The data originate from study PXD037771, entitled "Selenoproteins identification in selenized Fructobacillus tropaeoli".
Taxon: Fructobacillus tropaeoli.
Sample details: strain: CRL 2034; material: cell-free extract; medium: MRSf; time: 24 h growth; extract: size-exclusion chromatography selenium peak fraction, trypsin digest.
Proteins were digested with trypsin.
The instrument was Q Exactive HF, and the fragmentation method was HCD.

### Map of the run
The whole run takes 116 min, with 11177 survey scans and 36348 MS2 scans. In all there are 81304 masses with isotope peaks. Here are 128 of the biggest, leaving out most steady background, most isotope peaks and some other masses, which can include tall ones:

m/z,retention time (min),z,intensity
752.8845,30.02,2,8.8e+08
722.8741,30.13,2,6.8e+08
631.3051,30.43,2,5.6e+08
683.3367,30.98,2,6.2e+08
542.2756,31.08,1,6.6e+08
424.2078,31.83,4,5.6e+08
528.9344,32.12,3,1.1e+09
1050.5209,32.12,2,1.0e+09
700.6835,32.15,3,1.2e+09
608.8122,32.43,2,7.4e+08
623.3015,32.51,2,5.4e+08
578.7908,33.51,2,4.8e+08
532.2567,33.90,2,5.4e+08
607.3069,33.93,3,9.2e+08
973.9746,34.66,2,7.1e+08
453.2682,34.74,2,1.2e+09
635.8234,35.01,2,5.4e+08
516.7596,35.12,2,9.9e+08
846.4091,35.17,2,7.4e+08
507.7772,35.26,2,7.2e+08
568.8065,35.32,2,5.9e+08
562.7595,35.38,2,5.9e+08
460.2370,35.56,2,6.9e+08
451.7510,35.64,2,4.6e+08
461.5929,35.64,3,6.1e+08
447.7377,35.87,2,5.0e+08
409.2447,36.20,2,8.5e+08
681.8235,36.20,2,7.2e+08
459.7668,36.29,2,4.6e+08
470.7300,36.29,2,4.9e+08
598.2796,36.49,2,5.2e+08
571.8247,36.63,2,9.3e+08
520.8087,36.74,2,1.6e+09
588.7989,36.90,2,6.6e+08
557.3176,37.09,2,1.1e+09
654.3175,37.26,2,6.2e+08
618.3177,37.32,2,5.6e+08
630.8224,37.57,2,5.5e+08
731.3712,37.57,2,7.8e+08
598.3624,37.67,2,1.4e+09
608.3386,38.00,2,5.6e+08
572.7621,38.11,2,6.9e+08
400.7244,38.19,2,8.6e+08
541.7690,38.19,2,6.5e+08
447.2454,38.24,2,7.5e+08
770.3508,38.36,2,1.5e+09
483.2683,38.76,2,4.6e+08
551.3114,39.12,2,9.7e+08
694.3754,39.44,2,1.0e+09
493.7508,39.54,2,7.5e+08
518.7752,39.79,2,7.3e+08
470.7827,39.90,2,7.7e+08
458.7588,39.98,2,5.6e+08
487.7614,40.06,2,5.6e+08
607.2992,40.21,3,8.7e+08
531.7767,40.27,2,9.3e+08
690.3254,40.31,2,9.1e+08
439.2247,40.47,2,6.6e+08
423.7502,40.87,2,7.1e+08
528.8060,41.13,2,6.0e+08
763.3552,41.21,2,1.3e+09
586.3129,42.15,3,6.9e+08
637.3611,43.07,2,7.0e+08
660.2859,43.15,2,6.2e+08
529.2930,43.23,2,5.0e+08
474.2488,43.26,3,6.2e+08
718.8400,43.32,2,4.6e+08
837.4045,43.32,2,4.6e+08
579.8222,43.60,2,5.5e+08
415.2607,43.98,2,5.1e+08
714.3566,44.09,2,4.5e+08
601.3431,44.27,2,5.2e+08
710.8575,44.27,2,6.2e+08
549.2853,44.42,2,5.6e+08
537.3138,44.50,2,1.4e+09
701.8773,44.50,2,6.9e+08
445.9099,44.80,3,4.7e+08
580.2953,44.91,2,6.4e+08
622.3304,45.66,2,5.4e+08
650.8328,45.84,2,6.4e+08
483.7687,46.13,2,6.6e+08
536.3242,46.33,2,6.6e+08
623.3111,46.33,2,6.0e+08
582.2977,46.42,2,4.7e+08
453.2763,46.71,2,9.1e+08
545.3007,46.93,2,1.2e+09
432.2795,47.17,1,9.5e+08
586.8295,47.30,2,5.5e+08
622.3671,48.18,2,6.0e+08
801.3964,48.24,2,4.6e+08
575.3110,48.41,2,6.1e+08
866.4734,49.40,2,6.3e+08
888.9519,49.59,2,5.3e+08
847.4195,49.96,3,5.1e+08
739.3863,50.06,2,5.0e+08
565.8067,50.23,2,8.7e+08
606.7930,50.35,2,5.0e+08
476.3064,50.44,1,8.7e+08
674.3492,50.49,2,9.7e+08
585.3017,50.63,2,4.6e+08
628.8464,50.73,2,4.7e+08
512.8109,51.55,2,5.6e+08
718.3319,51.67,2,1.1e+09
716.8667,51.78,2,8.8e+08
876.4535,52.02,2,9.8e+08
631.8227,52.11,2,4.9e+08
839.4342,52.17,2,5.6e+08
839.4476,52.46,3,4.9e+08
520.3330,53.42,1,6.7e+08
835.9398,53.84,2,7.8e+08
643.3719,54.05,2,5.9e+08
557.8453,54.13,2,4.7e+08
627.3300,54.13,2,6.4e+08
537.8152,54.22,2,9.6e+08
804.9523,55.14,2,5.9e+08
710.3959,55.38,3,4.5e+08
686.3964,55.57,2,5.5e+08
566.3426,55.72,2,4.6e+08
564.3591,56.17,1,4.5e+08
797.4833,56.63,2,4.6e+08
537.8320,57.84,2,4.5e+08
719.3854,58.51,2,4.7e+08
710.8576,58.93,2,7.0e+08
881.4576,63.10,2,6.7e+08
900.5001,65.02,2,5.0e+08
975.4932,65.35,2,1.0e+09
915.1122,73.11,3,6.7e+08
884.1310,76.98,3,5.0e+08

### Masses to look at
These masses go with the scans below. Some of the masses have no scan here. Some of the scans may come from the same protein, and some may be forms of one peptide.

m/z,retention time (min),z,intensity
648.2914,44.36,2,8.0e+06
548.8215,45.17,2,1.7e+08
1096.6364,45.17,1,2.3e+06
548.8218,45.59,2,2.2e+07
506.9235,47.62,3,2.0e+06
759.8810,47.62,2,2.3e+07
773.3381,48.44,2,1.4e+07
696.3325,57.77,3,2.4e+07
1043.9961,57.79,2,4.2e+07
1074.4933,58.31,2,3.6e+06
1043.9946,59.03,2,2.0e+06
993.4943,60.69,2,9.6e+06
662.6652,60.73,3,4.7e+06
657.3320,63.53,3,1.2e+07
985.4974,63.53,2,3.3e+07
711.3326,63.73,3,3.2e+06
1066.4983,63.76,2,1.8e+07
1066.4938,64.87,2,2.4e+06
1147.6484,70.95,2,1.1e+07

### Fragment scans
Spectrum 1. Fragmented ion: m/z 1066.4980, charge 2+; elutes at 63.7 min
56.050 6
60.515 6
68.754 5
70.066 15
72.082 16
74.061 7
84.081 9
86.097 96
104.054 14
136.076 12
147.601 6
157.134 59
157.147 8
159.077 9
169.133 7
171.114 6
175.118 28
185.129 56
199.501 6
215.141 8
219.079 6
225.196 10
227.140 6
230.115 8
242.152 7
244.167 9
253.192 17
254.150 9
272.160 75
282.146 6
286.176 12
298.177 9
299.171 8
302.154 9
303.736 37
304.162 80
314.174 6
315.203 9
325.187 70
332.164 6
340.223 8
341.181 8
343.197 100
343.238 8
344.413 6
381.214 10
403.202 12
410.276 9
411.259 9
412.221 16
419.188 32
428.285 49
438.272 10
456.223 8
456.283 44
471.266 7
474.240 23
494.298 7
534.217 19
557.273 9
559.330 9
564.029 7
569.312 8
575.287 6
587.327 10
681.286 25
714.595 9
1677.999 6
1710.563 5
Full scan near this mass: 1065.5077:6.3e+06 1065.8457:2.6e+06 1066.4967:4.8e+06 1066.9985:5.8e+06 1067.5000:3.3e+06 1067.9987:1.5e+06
Fragment ions: y1 +R 175.118 | y2 +E 304.162 | y3 +D 419.188 | y4 +D 534.217 | y5 +F 681.286 | b2 +AI 185.129 | b3 +T 286.176 | b4 +G 343.197 | b5 +L 456.283 | b6 +M 587.327 | b4-H2O 325.187 | b5-H2O 438.272 | b6-H2O 569.312 | a2 157.134 | a4 315.203 | a5 428.285 | a6 559.330 | int. TG 159.077 | int. GL 171.114 | int. IT 215.141 | int. MS 219.079 | int. ITG-H2O 254.150 | int. ITG 272.160 | int. GLM 302.154 | int. LMS 332.164 | int. TGLM 403.202 | immonium T 74.061 | immonium L/I 86.097 | immonium M 104.054 | immonium Y 136.076
Possible sequences:
* AITGLMSYSDGEIIFDDER - 0.99

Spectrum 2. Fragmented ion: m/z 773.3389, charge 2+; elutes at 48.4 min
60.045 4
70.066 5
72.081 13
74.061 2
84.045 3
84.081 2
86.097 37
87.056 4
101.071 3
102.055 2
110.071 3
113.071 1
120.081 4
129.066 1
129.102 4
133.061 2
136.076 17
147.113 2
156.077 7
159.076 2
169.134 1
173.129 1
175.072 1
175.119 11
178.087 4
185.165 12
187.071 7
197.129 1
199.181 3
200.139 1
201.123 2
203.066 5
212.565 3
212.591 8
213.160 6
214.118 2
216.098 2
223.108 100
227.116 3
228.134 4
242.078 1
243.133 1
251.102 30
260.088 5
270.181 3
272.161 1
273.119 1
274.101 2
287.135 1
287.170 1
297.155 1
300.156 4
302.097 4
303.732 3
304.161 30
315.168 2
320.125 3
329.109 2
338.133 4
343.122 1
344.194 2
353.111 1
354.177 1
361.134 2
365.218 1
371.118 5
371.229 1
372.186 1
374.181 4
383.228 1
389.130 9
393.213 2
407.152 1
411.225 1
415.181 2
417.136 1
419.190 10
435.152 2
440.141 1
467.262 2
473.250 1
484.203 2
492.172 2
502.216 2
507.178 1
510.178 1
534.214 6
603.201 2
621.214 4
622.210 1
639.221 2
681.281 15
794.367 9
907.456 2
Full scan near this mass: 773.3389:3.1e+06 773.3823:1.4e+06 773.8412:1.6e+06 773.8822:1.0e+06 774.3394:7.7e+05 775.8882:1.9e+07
Compared with scan 1, the neutral mass is about 586.32 Da lighter. Shared peaks include that scan's y1, y2, y3, y4 and y5.
Fragment ions: y1 +R 175.119 | y2 +E 304.161 | y3 +D 419.190 | y4 +D 534.214 | y5 +F 681.281 | y6 +I 794.367 | y7 +I 907.456 | b2 +SY 251.102 | b3 +S 338.133 | b5 +DG 510.178 | b6 +E 639.221 | y2-NH3 287.135 | b3-H2O 320.125 | b4-H2O 435.152 | b5-H2O 492.172 | b6-H2O 621.214 | a1 60.045 | a2 223.108 | int. GE-CO 159.076 | int. SD-CO 175.072 | int. GE 187.071 | int. SD 203.066 | int. SDG-H2O 242.078 | int. EI 243.133 | int. SDG 260.088 | int. GEI 300.156 | int. DGE 302.097 | int. SDGE 389.130 | int. DGEI 415.181 | immonium E-H2O 84.045 | immonium L/I 86.097 | immonium E 102.055 | immonium F 120.081 | immonium Y 136.076
Possible sequences:
* SYSDGEIIFDDER - 0.99

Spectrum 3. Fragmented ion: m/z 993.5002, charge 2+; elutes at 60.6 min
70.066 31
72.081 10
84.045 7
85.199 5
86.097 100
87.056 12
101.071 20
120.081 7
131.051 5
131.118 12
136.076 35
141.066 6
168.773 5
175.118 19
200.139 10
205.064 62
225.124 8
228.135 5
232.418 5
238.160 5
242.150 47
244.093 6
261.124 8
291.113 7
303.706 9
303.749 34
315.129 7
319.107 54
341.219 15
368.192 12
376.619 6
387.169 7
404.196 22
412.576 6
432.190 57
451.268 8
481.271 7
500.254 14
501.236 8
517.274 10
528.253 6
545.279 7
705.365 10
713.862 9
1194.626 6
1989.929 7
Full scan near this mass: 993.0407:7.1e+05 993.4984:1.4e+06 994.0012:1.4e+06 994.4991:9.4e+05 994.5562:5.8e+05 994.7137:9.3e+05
Fragment ions: y1 +R 175.118 | y6 705.365 | b2 +M[Oxidation]G 205.064 | b3 +N 319.107 | b4 +L 432.190 | b5 +I 545.279 | b2-CH4SO 141.066 | b4-CH4SO 368.192 | b5-NH3 528.253 | a3 291.113 | a4 404.196 | int. NL-CO 200.139 | int. NL 228.135 | int. YP 261.124 | int. NLI 341.219 | immonium P 70.066 | immonium E-H2O 84.045 | immonium L/I 86.097 | immonium N 87.056 | immonium F 120.081 | immonium Y 136.076
Possible sequences:
* M[Oxidation]GNLIEYPAIYPNFTAR - 0.90

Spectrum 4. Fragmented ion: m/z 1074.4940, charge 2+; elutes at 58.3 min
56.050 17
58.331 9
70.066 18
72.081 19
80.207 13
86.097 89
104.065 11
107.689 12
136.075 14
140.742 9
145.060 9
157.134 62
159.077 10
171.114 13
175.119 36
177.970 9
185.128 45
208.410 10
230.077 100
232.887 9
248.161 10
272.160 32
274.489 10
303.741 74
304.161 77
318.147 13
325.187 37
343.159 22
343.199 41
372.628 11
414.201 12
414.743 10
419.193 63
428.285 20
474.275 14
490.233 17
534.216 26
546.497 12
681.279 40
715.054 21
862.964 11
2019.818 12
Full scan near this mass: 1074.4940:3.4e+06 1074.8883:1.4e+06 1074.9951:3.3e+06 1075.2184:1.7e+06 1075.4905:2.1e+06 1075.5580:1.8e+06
Relative to scan 1, this peptide measures about 15.99 Da heavier. Recurring here: scan 1's b2, b4, y1, y2, y3, y4 and y5.
Fragment ions: y1 +R 175.119 | y2 +E 304.161 | y3 +D 419.193 | y4 +D 534.216 | y5 +F 681.279 | b2 +AI 185.128 | b4 +TG 343.199 | b4-H2O 325.187 | a2 157.134 | int. TG 159.077 | int. GL 171.114 | int. ITG 272.160 | int. GLM[Oxidation] 318.147 | immonium L/I 86.097 | immonium Y 136.075
Possible sequences:
* AITGLM[Oxidation]SYSDGEIIFDDER - 0.90

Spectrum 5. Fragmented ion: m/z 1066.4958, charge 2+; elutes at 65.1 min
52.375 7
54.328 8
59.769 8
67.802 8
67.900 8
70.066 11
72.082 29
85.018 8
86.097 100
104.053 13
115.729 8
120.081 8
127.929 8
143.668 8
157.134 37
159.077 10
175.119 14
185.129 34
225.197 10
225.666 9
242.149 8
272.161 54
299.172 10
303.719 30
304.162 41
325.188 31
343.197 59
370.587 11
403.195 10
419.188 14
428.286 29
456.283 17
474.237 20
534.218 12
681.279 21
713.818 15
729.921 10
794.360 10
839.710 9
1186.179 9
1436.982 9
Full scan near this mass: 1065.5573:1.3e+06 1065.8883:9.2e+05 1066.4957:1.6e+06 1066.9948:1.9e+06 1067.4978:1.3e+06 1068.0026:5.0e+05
The same precursor as scan 1. The peaks in common include scan 1's b2, b4, b5, y1, y2, y3, y4 and y5.
Fragment ions: y1 +R 175.119 | y2 +E 304.162 | y3 +D 419.188 | y4 +D 534.218 | y5 +F 681.279 | y6 +I 794.360 | b2 +AI 185.129 | b4 +TG 343.197 | b5 +L 456.283 | b4-H2O 325.188 | a2 157.134 | a5 428.286 | int. TG 159.077 | int. ITG 272.161 | immonium L/I 86.097 | immonium M 104.053 | immonium F 120.081
Possible sequences:
* AITGLMSYSDGEIIFDDER - 0.99

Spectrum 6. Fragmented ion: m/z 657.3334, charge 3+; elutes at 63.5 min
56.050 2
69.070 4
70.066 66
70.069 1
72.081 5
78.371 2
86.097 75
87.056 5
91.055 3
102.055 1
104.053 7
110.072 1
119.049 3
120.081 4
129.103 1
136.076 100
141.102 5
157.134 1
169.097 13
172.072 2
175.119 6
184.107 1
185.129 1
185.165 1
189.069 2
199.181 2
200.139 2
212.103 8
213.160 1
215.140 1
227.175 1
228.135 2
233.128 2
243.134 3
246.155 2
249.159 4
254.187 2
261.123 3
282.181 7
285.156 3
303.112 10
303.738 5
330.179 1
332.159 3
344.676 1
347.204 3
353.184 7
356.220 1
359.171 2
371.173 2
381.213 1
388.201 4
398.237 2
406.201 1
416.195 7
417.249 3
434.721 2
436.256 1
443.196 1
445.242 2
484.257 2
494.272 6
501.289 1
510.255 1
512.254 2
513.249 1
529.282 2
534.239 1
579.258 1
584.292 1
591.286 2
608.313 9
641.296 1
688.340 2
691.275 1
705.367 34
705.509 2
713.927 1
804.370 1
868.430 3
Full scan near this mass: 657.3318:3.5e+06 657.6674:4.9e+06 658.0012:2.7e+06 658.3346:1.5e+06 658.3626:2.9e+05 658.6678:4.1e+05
Against scan 3, this peptide measures about 16.01 Da lighter. Recurring here: scan 3's y1 and y6. Shifted by that mass: scan 3's b5 to 529.282.
Fragment ions: y1 +R 175.119 | y2 +A 246.155 | y3 +T 347.204 | y4 +F 494.272 | y5 +N 608.313 | y6 +P 705.367 | y6 2+ 353.184 | y7 +Y 868.430 | y7 2+ 434.721 | b2 +MG 189.069 | b3 +N 303.112 | b4 +L 416.195 | b5 +I 529.282 | y3-NH3 330.179 | y5-NH3 591.286 | y6-NH3 688.340 | y6-NH3 2+ 344.676 | b5-NH3 512.254 | b6-NH3 641.296 | a4 388.201 | int. PA-CO 141.102 | int. AI-CO 157.134 | int. PA 169.097 | int. GN 172.072 | int. PN-CO 184.107 | int. AI 185.129 | int. LI-CO 199.181 | int. NL-CO 200.139 | int. PN 212.103 | int. IE-CO 215.140 | int. LI 227.175 | int. NL 228.135 | int. YP-CO 233.128 | int. IE 243.134 | int. YP 261.123 | int. PAI 282.181 | int. GNL 285.156 | int. YPA 332.159 | int. LIE 356.220 | int. PNF 359.171 | int. GNLI 398.237 | int. YPAI 445.242 | immonium P 70.066 | immonium L/I 86.097 | immonium N 87.056 | immonium E 102.055 | immonium M 104.053 | immonium F 120.081 | immonium Y 136.076
Possible sequences:
* MGNLIEYPAIYPNFTAR - 0.99

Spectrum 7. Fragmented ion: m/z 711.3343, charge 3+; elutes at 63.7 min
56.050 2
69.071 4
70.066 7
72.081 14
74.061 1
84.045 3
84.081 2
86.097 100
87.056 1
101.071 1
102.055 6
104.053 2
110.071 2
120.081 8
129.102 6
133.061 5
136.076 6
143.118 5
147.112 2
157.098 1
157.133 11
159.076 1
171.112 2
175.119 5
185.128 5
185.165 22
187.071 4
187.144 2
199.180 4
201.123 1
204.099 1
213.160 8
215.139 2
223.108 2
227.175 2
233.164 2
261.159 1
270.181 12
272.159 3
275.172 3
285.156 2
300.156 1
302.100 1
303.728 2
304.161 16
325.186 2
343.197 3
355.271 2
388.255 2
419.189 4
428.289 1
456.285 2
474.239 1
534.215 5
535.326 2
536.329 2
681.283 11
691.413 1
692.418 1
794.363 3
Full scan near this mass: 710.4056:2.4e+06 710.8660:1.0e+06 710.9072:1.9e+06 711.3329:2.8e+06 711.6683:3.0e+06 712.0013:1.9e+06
The same neutral mass as scan 1, in a different charge state and at about the same time. The peaks in common include scan 1's b2, b4, b5, y1, y2, y3, y4 and y5.
Fragment ions: y1 +R 175.119 | y2 +E 304.161 | y3 +D 419.189 | y4 +D 534.215 | y5 +F 681.283 | y6 +I 794.363 | b2 +AI 185.128 | b4 +TG 343.197 | b5 +L 456.285 | b4-H2O 325.186 | a2 157.133 | a5 428.289 | int. GL-CO 143.118 | int. TG 159.076 | int. GL 171.112 | int. GE 187.071 | int. IT-CO 187.144 | int. II-CO 199.180 | int. IT 215.139 | int. II 227.175 | int. IF-CO 233.164 | int. IF 261.159 | int. ITG 272.159 | int. GEI 300.156 | int. DGE 302.100 | immonium T 74.061 | immonium E-H2O 84.045 | immonium L/I 86.097 | immonium E 102.055 | immonium M 104.053 | immonium F 120.081 | immonium Y 136.076
Possible sequences:
* AITGLMSYSDGEIIFDDER - 0.99
Probable second peptide in the scan: VIGINMTGVFLGAK (2+), giving y1 147.112 | b2 213.160 | b3 270.181 | y3 275.172 | y4 388.255 | y5 535.326 | y7 691.413

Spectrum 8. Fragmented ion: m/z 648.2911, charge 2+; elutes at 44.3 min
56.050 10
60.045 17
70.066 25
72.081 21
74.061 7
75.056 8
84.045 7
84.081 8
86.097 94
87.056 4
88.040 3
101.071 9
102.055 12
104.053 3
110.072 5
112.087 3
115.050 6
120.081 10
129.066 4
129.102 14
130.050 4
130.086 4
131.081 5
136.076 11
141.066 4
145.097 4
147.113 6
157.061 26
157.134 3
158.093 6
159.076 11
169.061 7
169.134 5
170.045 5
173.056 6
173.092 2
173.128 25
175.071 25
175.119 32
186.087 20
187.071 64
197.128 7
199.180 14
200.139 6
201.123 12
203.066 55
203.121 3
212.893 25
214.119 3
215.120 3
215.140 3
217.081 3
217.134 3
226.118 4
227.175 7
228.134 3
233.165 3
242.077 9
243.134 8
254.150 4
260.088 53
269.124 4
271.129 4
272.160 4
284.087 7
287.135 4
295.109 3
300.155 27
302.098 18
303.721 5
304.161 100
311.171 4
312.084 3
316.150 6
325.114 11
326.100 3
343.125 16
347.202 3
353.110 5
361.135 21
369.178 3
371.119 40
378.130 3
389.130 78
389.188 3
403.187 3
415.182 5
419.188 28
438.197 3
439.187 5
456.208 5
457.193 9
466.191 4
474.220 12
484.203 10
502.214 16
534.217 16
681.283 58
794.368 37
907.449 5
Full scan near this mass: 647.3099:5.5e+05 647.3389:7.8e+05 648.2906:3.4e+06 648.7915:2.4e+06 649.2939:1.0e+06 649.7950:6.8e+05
Compared with scan 2, the neutral mass is about 250.10 Da lighter. Shared peaks include that scan's y1, y2, y3, y4, y5, y6 and y7. Shifted by that mass: that scan's b5 to 260.088 (b3 here), b6 to 389.130 (b4 here).
Fragment ions: y1 +R 175.119 | y2 +E 304.161 | y3 +D 419.188 | y4 +D 534.217 | y5 +F 681.283 | y6 +I 794.368 | y7 +I 907.449 | b2 +SD 203.066 | b3 +G 260.088 | b4 +E 389.130 | b5 +I 502.214 | y1-NH3 158.093 | y2-NH3 287.135 | b3-H2O 242.077 | b4-H2O 371.119 | b5-H2O 484.203 | a1 60.045 | a2 175.071 | a4 361.135 | a5 474.220 | int. GE-CO 159.076 | int. GE-H2O 169.061 | int. DG 173.056 | int. GE 187.071 | int. II-CO 199.180 | int. EI-CO 215.140 | int. II 227.175 | int. EI 243.134 | int. DGE-H2O 284.087 | int. GEI 300.155 | int. DGE 302.098 | int. FDD 378.130 | int. DGEI 415.182 | immonium E-H2O 84.045 | immonium L/I 86.097 | immonium D 88.040 | immonium E 102.055 | immonium R-NH3 112.087 | immonium F 120.081
Possible sequences:
* SDGEIIFDDER - 0.99

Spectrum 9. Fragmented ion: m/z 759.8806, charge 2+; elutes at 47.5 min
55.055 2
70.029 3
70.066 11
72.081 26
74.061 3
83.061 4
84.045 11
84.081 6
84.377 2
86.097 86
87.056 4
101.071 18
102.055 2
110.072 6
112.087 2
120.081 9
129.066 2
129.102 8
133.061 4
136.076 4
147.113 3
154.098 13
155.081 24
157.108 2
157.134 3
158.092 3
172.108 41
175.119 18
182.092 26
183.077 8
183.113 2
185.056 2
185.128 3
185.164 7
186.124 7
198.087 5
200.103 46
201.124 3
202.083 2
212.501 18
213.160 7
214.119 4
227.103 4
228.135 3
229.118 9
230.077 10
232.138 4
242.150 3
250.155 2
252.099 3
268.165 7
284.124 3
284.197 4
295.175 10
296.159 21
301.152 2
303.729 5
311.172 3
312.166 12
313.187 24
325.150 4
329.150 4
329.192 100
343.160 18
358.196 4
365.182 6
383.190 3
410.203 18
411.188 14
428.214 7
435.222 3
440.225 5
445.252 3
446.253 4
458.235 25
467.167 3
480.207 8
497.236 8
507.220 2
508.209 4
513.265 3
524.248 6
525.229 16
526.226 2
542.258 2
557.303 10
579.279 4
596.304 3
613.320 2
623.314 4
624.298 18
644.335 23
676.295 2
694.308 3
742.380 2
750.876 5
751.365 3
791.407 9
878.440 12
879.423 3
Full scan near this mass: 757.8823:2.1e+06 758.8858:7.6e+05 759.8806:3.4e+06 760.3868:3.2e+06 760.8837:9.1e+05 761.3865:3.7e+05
Fragment ions: y1 +R 175.119 | y2 +G 232.138 | y3 +P 329.192 | y4 +E 458.235 | y5 +V 557.303 | y6 +S 644.335 | y7 +F 791.407 | y8 +S 878.440 | b2 +QA 200.103 | b3 +L 313.187 | b4 +D 428.214 | b5 +N 542.258 | y1-H2O 157.108 | y1-NH3 158.092 | y3-NH3 312.166 | y4-H2O 440.225 | b2-H2O 182.092 | b2-NH3 183.077 | b3-H2O 295.175 | b3-NH3 296.159 | b4-H2O 410.203 | b4-NH3 411.188 | b5-H2O 524.248 | b5-NH3 525.229 | b6-H2O 623.314 | b6-NH3 624.298 | a1 101.071 | a2 172.108 | p-H2O 2+ 750.876 | p-NH3 2+ 751.365 | int. PG 155.081 | int. AL-CO 157.134 | int. AL 185.128 | int. NV-CO 186.124 | int. LD-CO 201.124 | int. DN-CO 202.083 | int. NV 214.119 | int. EP 227.103 | int. LD 229.118 | int. DN 230.077 | int. EPG 284.124 | int. NVS 301.152 | int. LDN 343.160 | int. VEPG 383.190 | immonium P 70.066 | immonium V 72.081 | immonium E-H2O 84.045 | immonium L/I 86.097 | immonium N 87.056 | immonium E 102.055 | immonium R-NH3 112.087 | immonium F 120.081
Possible sequences:
* QALDNVSFSVEPGR - 0.99

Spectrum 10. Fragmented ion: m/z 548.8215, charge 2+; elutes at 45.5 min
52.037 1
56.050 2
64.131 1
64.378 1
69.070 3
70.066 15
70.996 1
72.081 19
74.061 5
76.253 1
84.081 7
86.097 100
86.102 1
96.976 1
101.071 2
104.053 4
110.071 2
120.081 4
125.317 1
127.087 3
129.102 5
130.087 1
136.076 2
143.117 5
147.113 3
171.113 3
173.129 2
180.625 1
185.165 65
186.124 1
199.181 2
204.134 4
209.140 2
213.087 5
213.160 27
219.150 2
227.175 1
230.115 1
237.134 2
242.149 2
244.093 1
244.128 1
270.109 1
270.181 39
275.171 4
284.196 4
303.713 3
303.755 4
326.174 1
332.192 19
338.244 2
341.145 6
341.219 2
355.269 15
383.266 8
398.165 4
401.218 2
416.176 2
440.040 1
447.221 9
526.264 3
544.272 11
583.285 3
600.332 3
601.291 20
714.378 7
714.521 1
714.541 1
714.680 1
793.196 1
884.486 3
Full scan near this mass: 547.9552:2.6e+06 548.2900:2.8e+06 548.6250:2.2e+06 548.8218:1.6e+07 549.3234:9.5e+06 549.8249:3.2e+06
Fragment ions: y1 +K 147.113 | y2 +G 204.134 | y3 +A 275.171 | y4 +G 332.192 | y5 +N[Deamidated] 447.221 | y6 +P 544.272 | y7 +G 601.291 | y8 +I 714.378 | y10 +GL 884.486 | b2 +IV 213.160 | b3 +G 270.181 | b4 +L 383.266 | y1-H2O 129.102 | y1-NH3 130.087 | y2-H2O 186.124 | a2 185.165 | a4 355.269 | int. GL-CO 143.117 | int. GL 171.113 | int. LI-CO 199.181 | int. PN[Deamidated] 213.087 | int. LI 227.175 | int. N[Deamidated]GA 244.093 | int. GPN[Deamidated] 270.109 | int. GLI 284.196 | int. PN[Deamidated]GA 341.145 | int. GLIG 341.219 | int. PN[Deamidated]GAG 398.165 | immonium P 70.066 | immonium V 72.081 | immonium K-NH3 84.081 | immonium L/I 86.097
Possible sequences:
* IVGLIGPN[Deamidated]GAGK - 0.99

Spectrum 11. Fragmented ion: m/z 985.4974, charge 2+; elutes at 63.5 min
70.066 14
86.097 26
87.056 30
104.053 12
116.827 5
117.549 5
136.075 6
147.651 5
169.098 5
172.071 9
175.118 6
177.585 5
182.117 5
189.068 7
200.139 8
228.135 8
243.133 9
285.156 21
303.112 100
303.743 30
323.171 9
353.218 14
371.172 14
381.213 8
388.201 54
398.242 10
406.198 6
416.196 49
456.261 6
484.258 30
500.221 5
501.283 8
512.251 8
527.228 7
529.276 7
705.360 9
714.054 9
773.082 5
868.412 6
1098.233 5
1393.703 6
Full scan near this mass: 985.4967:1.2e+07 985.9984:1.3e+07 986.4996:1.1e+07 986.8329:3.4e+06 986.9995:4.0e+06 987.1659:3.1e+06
The same neutral mass as scan 6, at another charge and at about the same time. The peaks in common include scan 6's b2, b3, b4, b5, y1 and y6.
Fragment ions: y1 +R 175.118 | y6 705.360 | b2 +MG 189.068 | b3 +N 303.112 | b4 +L 416.196 | b5 +I 529.276 | b5-NH3 512.251 | a4 388.201 | a5 501.283 | int. PA 169.098 | int. GN 172.071 | int. NL-CO 200.139 | int. NL 228.135 | int. IE 243.133 | int. GNL 285.156 | int. IEY 406.198 | immonium P 70.066 | immonium L/I 86.097 | immonium N 87.056 | immonium M 104.053 | immonium Y 136.075
Possible sequences:
* MGNLIEYPAIYPNFTAR - 0.90

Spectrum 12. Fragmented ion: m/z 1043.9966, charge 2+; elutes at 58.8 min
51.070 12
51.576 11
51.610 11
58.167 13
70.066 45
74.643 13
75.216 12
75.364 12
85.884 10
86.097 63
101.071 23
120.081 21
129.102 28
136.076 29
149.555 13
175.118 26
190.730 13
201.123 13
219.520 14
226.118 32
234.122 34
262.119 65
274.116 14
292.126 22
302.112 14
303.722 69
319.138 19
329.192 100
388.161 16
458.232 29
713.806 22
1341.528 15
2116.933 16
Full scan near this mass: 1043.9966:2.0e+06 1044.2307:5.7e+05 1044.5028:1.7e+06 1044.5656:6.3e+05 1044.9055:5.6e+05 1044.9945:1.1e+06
Against scan 9, this peptide measures about 568.23 Da heavier. The peaks in common include scan 9's y1, y3 and y4.
Fragment ions: y1 +R 175.118 | y3 +PG 329.192 | y4 +E 458.232 | b2 +NF 262.119 | b3 +G 319.138 | b3-NH3 302.112 | b4-H2O 388.161 | a2 234.122 | int. YQ 292.126 | immonium P 70.066 | immonium L/I 86.097 | immonium Q 101.071 | immonium F 120.081 | immonium Y 136.076
Possible sequences:
* NFGSYQALDNVSFSVEPGR - 0.90

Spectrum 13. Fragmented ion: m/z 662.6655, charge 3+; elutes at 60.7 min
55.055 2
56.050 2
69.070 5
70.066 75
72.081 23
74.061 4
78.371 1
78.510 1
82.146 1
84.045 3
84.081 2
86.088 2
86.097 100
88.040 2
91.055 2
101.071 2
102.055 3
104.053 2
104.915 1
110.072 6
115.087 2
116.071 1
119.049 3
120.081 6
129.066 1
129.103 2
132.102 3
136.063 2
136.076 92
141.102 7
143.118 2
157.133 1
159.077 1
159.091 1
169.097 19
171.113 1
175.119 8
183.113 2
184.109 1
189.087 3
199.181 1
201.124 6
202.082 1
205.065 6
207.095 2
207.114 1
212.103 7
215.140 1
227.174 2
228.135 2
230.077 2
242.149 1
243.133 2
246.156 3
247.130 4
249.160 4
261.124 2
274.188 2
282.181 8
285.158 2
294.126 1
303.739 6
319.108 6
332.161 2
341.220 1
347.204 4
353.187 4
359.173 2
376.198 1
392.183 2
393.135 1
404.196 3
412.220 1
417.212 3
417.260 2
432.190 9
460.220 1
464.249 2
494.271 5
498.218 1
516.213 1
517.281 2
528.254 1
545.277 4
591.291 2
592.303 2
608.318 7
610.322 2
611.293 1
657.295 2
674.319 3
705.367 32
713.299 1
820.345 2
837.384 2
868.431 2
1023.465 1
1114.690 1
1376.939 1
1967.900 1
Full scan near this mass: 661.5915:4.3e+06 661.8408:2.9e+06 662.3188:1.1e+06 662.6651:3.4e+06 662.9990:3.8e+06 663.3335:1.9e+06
Same neutral mass as scan 3, in a different charge state and at about the same time. The peaks in common include scan 3's b2, b3, b4, b5, y1 and y6.
Fragment ions: y1 +R 175.119 | y2 +A 246.156 | y3 +T 347.204 | y4 +F 494.271 | y5 +N 608.318 | y6 +P 705.367 | y6 2+ 353.187 | y7 +Y 868.431 | b2 +M[Oxidation]G 205.065 | b3 +N 319.108 | b4 +L 432.190 | b5 +I 545.277 | b6 +E 674.319 | b7 +Y 837.384 | y5-NH3 591.291 | b5-NH3 528.254 | b6-CH4SO 610.322 | b6-NH3 657.295 | b7-NH3 820.345 | a4 404.196 | a5 517.281 | int. PA-CO 141.102 | int. PA 169.097 | int. PN-CO 184.109 | int. LI-CO 199.181 | int. PN 212.103 | int. IE-CO 215.140 | int. LI 227.174 | int. NL 228.135 | int. IE 243.133 | int. YP 261.124 | int. PAI 282.181 | int. GNL 285.158 | int. YPA 332.161 | int. NLI 341.220 | int. PNF 359.173 | int. PNFT 460.220 | immonium P 70.066 | immonium T 74.061 | immonium E-H2O 84.045 | immonium L/I 86.097 | immonium E 102.055 | immonium M 104.053 | immonium F 120.081 | immonium Y 136.076
Possible sequences:
* M[Oxidation]GNLIEYPAIYPNFTAR - 0.99

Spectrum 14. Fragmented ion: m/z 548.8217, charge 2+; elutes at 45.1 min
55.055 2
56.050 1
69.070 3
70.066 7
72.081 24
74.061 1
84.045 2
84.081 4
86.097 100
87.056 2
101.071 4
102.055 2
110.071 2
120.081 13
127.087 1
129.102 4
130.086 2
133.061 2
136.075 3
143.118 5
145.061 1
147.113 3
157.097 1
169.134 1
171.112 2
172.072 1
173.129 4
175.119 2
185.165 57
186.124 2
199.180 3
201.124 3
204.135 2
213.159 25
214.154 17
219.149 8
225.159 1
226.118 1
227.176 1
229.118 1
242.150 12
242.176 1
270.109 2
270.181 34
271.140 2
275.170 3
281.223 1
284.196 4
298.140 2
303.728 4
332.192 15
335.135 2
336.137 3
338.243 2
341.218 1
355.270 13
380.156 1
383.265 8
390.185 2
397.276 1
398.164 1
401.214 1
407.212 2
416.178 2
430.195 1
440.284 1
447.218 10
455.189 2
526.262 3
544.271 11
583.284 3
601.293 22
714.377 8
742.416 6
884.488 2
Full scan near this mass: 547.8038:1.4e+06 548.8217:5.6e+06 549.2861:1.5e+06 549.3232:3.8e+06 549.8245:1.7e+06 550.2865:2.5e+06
Same precursor as scan 10 and at about the same time. The peaks in common include that scan's y2, y3, y4, y5, y6, y7, y8 and y10.
Fragment ions: y1 +K 147.113 | y2 +G 204.135 | y3 +A 275.170 | y4 +G 332.192 | y5 +N[Deamidated] 447.218 | y6 +P 544.271 | y7 +G 601.293 | y8 +I 714.377 | y10 +GL 884.488 | b2 +IV 213.159 | b3 +G 270.181 | b4 +L 383.265 | y1-H2O 129.102 | y1-NH3 130.086 | y2-H2O 186.124 | y5-NH3 430.195 | a2 185.165 | a4 355.270 | int. GL-CO 143.118 | int. VG 157.097 | int. GL 171.112 | int. LI-CO 199.180 | int. LI 227.176 | int. GPN[Deamidated] 270.109 | int. GLI 284.196 | int. GLIG 341.218 | int. PN[Deamidated]GAG 398.164 | immonium P 70.066 | immonium V 72.081 | immonium K-NH3 84.081 | immonium L/I 86.097
Possible sequences:
* IVGLIGPN[Deamidated]GAGK - 0.99

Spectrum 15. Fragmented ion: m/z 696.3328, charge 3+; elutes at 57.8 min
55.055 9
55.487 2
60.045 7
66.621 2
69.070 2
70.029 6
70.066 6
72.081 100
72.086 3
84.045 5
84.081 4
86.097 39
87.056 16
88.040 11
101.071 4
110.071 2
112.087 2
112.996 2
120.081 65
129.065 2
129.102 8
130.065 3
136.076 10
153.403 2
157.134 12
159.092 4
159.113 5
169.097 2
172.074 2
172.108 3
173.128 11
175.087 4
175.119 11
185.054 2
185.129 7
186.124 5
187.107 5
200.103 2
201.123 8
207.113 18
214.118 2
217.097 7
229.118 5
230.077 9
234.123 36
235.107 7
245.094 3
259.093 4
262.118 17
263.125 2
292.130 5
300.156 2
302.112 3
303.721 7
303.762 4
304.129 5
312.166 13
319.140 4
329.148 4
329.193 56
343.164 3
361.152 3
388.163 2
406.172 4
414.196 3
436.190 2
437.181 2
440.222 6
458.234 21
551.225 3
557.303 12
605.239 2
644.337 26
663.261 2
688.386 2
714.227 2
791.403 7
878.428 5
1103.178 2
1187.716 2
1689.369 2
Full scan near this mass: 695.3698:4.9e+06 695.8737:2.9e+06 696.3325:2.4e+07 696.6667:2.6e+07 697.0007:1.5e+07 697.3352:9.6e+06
Same neutral mass as scan 12, at another charge. Shared peaks include scan 12's b2, b3, y1, y3 and y4.
Fragment ions: y1 +R 175.119 | y3 +PG 329.193 | y4 +E 458.234 | y5 +V 557.303 | y6 +S 644.337 | y7 +F 791.403 | y8 +S 878.428 | b2 +NF 262.118 | b3 +G 319.140 | b4 +S 406.172 | y3-NH3 312.166 | y4-H2O 440.222 | b2-NH3 245.094 | b3-NH3 302.112 | b4-H2O 388.163 | b5-H2O 551.225 | a1 87.056 | a2 234.123 | int. AL-CO 157.134 | int. VS-CO 159.113 | int. VS-H2O 169.097 | int. QA-CO 172.108 | int. AL 185.129 | int. NV-CO 186.124 | int. VS 187.107 | int. QA 200.103 | int. LD-CO 201.123 | int. SF-CO 207.113 | int. NV 214.118 | int. SF-H2O 217.097 | int. LD 229.118 | int. DN 230.077 | int. SF 235.107 | int. YQ 292.130 | int. ALD 300.156 | int. LDN 343.164 | int. ALDN 414.196 | immonium S 60.045 | immonium P 70.066 | immonium V 72.081 | immonium E-H2O 84.045 | immonium L/I 86.097 | immonium D 88.040 | immonium Q 101.071 | immonium R-NH3 112.087 | immonium F 120.081 | immonium Y 136.076
Possible sequences:
* NFGSYQALDNVSFSVEPGR - 0.99

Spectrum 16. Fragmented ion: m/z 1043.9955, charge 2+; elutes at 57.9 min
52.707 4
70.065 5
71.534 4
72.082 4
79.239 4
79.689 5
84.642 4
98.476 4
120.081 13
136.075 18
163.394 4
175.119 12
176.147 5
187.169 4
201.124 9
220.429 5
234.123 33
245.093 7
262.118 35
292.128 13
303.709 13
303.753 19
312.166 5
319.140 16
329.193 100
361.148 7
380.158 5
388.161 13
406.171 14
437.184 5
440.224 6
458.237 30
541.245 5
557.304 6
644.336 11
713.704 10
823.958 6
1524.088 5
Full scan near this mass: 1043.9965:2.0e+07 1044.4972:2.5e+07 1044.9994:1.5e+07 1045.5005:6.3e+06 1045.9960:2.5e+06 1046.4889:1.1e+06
The same neutral mass as scan 15, in a different charge state and at about the same time. The peaks in common include that scan's b2, b3, b4, y1, y3, y4, y5 and y6.
Fragment ions: y1 +R 175.119 | y3 +PG 329.193 | y4 +E 458.237 | y5 +V 557.304 | y6 +S 644.336 | b2 +NF 262.118 | b3 +G 319.140 | b4 +S 406.171 | y3-NH3 312.166 | y4-H2O 440.224 | b2-NH3 245.093 | b4-H2O 388.161 | a2 234.123 | int. YQ 292.128 | immonium P 70.065 | immonium V 72.082 | immonium F 120.081 | immonium Y 136.075
Possible sequences:
* NFGSYQALDNVSFSVEPGR - 0.90

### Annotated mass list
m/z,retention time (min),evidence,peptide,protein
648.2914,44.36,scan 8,SDGEIIFDDER,ABC transporter ATP-binding protein (A0A3F3HC81)
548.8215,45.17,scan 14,IVGLIGPN[Deamidated]GAGK,ABC transporter ATP-binding protein (A0A3F3HC81)
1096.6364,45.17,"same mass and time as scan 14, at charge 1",IVGLIGPN[Deamidated]GAGK,ABC transporter ATP-binding protein (A0A3F3HC81)
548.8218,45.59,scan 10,IVGLIGPN[Deamidated]GAGK,ABC transporter ATP-binding protein (A0A3F3HC81)
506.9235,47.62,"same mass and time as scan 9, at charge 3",QALDNVSFSVEPGR,ABC transporter ATP-binding protein (A0A3F3HC81)
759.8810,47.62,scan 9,QALDNVSFSVEPGR,ABC transporter ATP-binding protein (A0A3F3HC81)
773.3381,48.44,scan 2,SYSDGEIIFDDER,ABC transporter ATP-binding protein (A0A3F3HC81)
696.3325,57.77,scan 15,NFGSYQALDNVSFSVEPGR,ABC transporter ATP-binding protein (A0A3F3HC81)
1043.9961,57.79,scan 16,NFGSYQALDNVSFSVEPGR,ABC transporter ATP-binding protein (A0A3F3HC81)
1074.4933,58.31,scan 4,AITGLM[Oxidation]SYSDGEIIFDDER,ABC transporter ATP-binding protein (A0A3F3HC81)
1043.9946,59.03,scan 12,NFGSYQALDNVSFSVEPGR,ABC transporter ATP-binding protein (A0A3F3HC81)
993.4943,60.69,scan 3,M[Oxidation]GNLIEYPAIYPNFTAR,ABC transporter ATP-binding protein (A0A3F3HC81)
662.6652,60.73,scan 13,M[Oxidation]GNLIEYPAIYPNFTAR,ABC transporter ATP-binding protein (A0A3F3HC81)
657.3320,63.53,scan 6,MGNLIEYPAIYPNFTAR,ABC transporter ATP-binding protein (A0A3F3HC81)
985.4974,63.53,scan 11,MGNLIEYPAIYPNFTAR,ABC transporter ATP-binding protein (A0A3F3HC81)
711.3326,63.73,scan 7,AITGLMSYSDGEIIFDDER,ABC transporter ATP-binding protein (A0A3F3HC81)
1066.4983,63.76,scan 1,AITGLMSYSDGEIIFDDER,ABC transporter ATP-binding protein (A0A3F3HC81)
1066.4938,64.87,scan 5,AITGLMSYSDGEIIFDDER,ABC transporter ATP-binding protein (A0A3F3HC81)
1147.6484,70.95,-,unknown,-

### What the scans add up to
- Scans 1, 2, 3, 4, 5, 6, 7, 8, 9, 10, 11, 12, 13, 14, 15 and 16: 7 peptides of ABC transporter ATP-binding protein (FTRO_0070210, A0A3F3HC81). These scans cover residues 12-42, 48-66 and 78-94 of its 303 residues.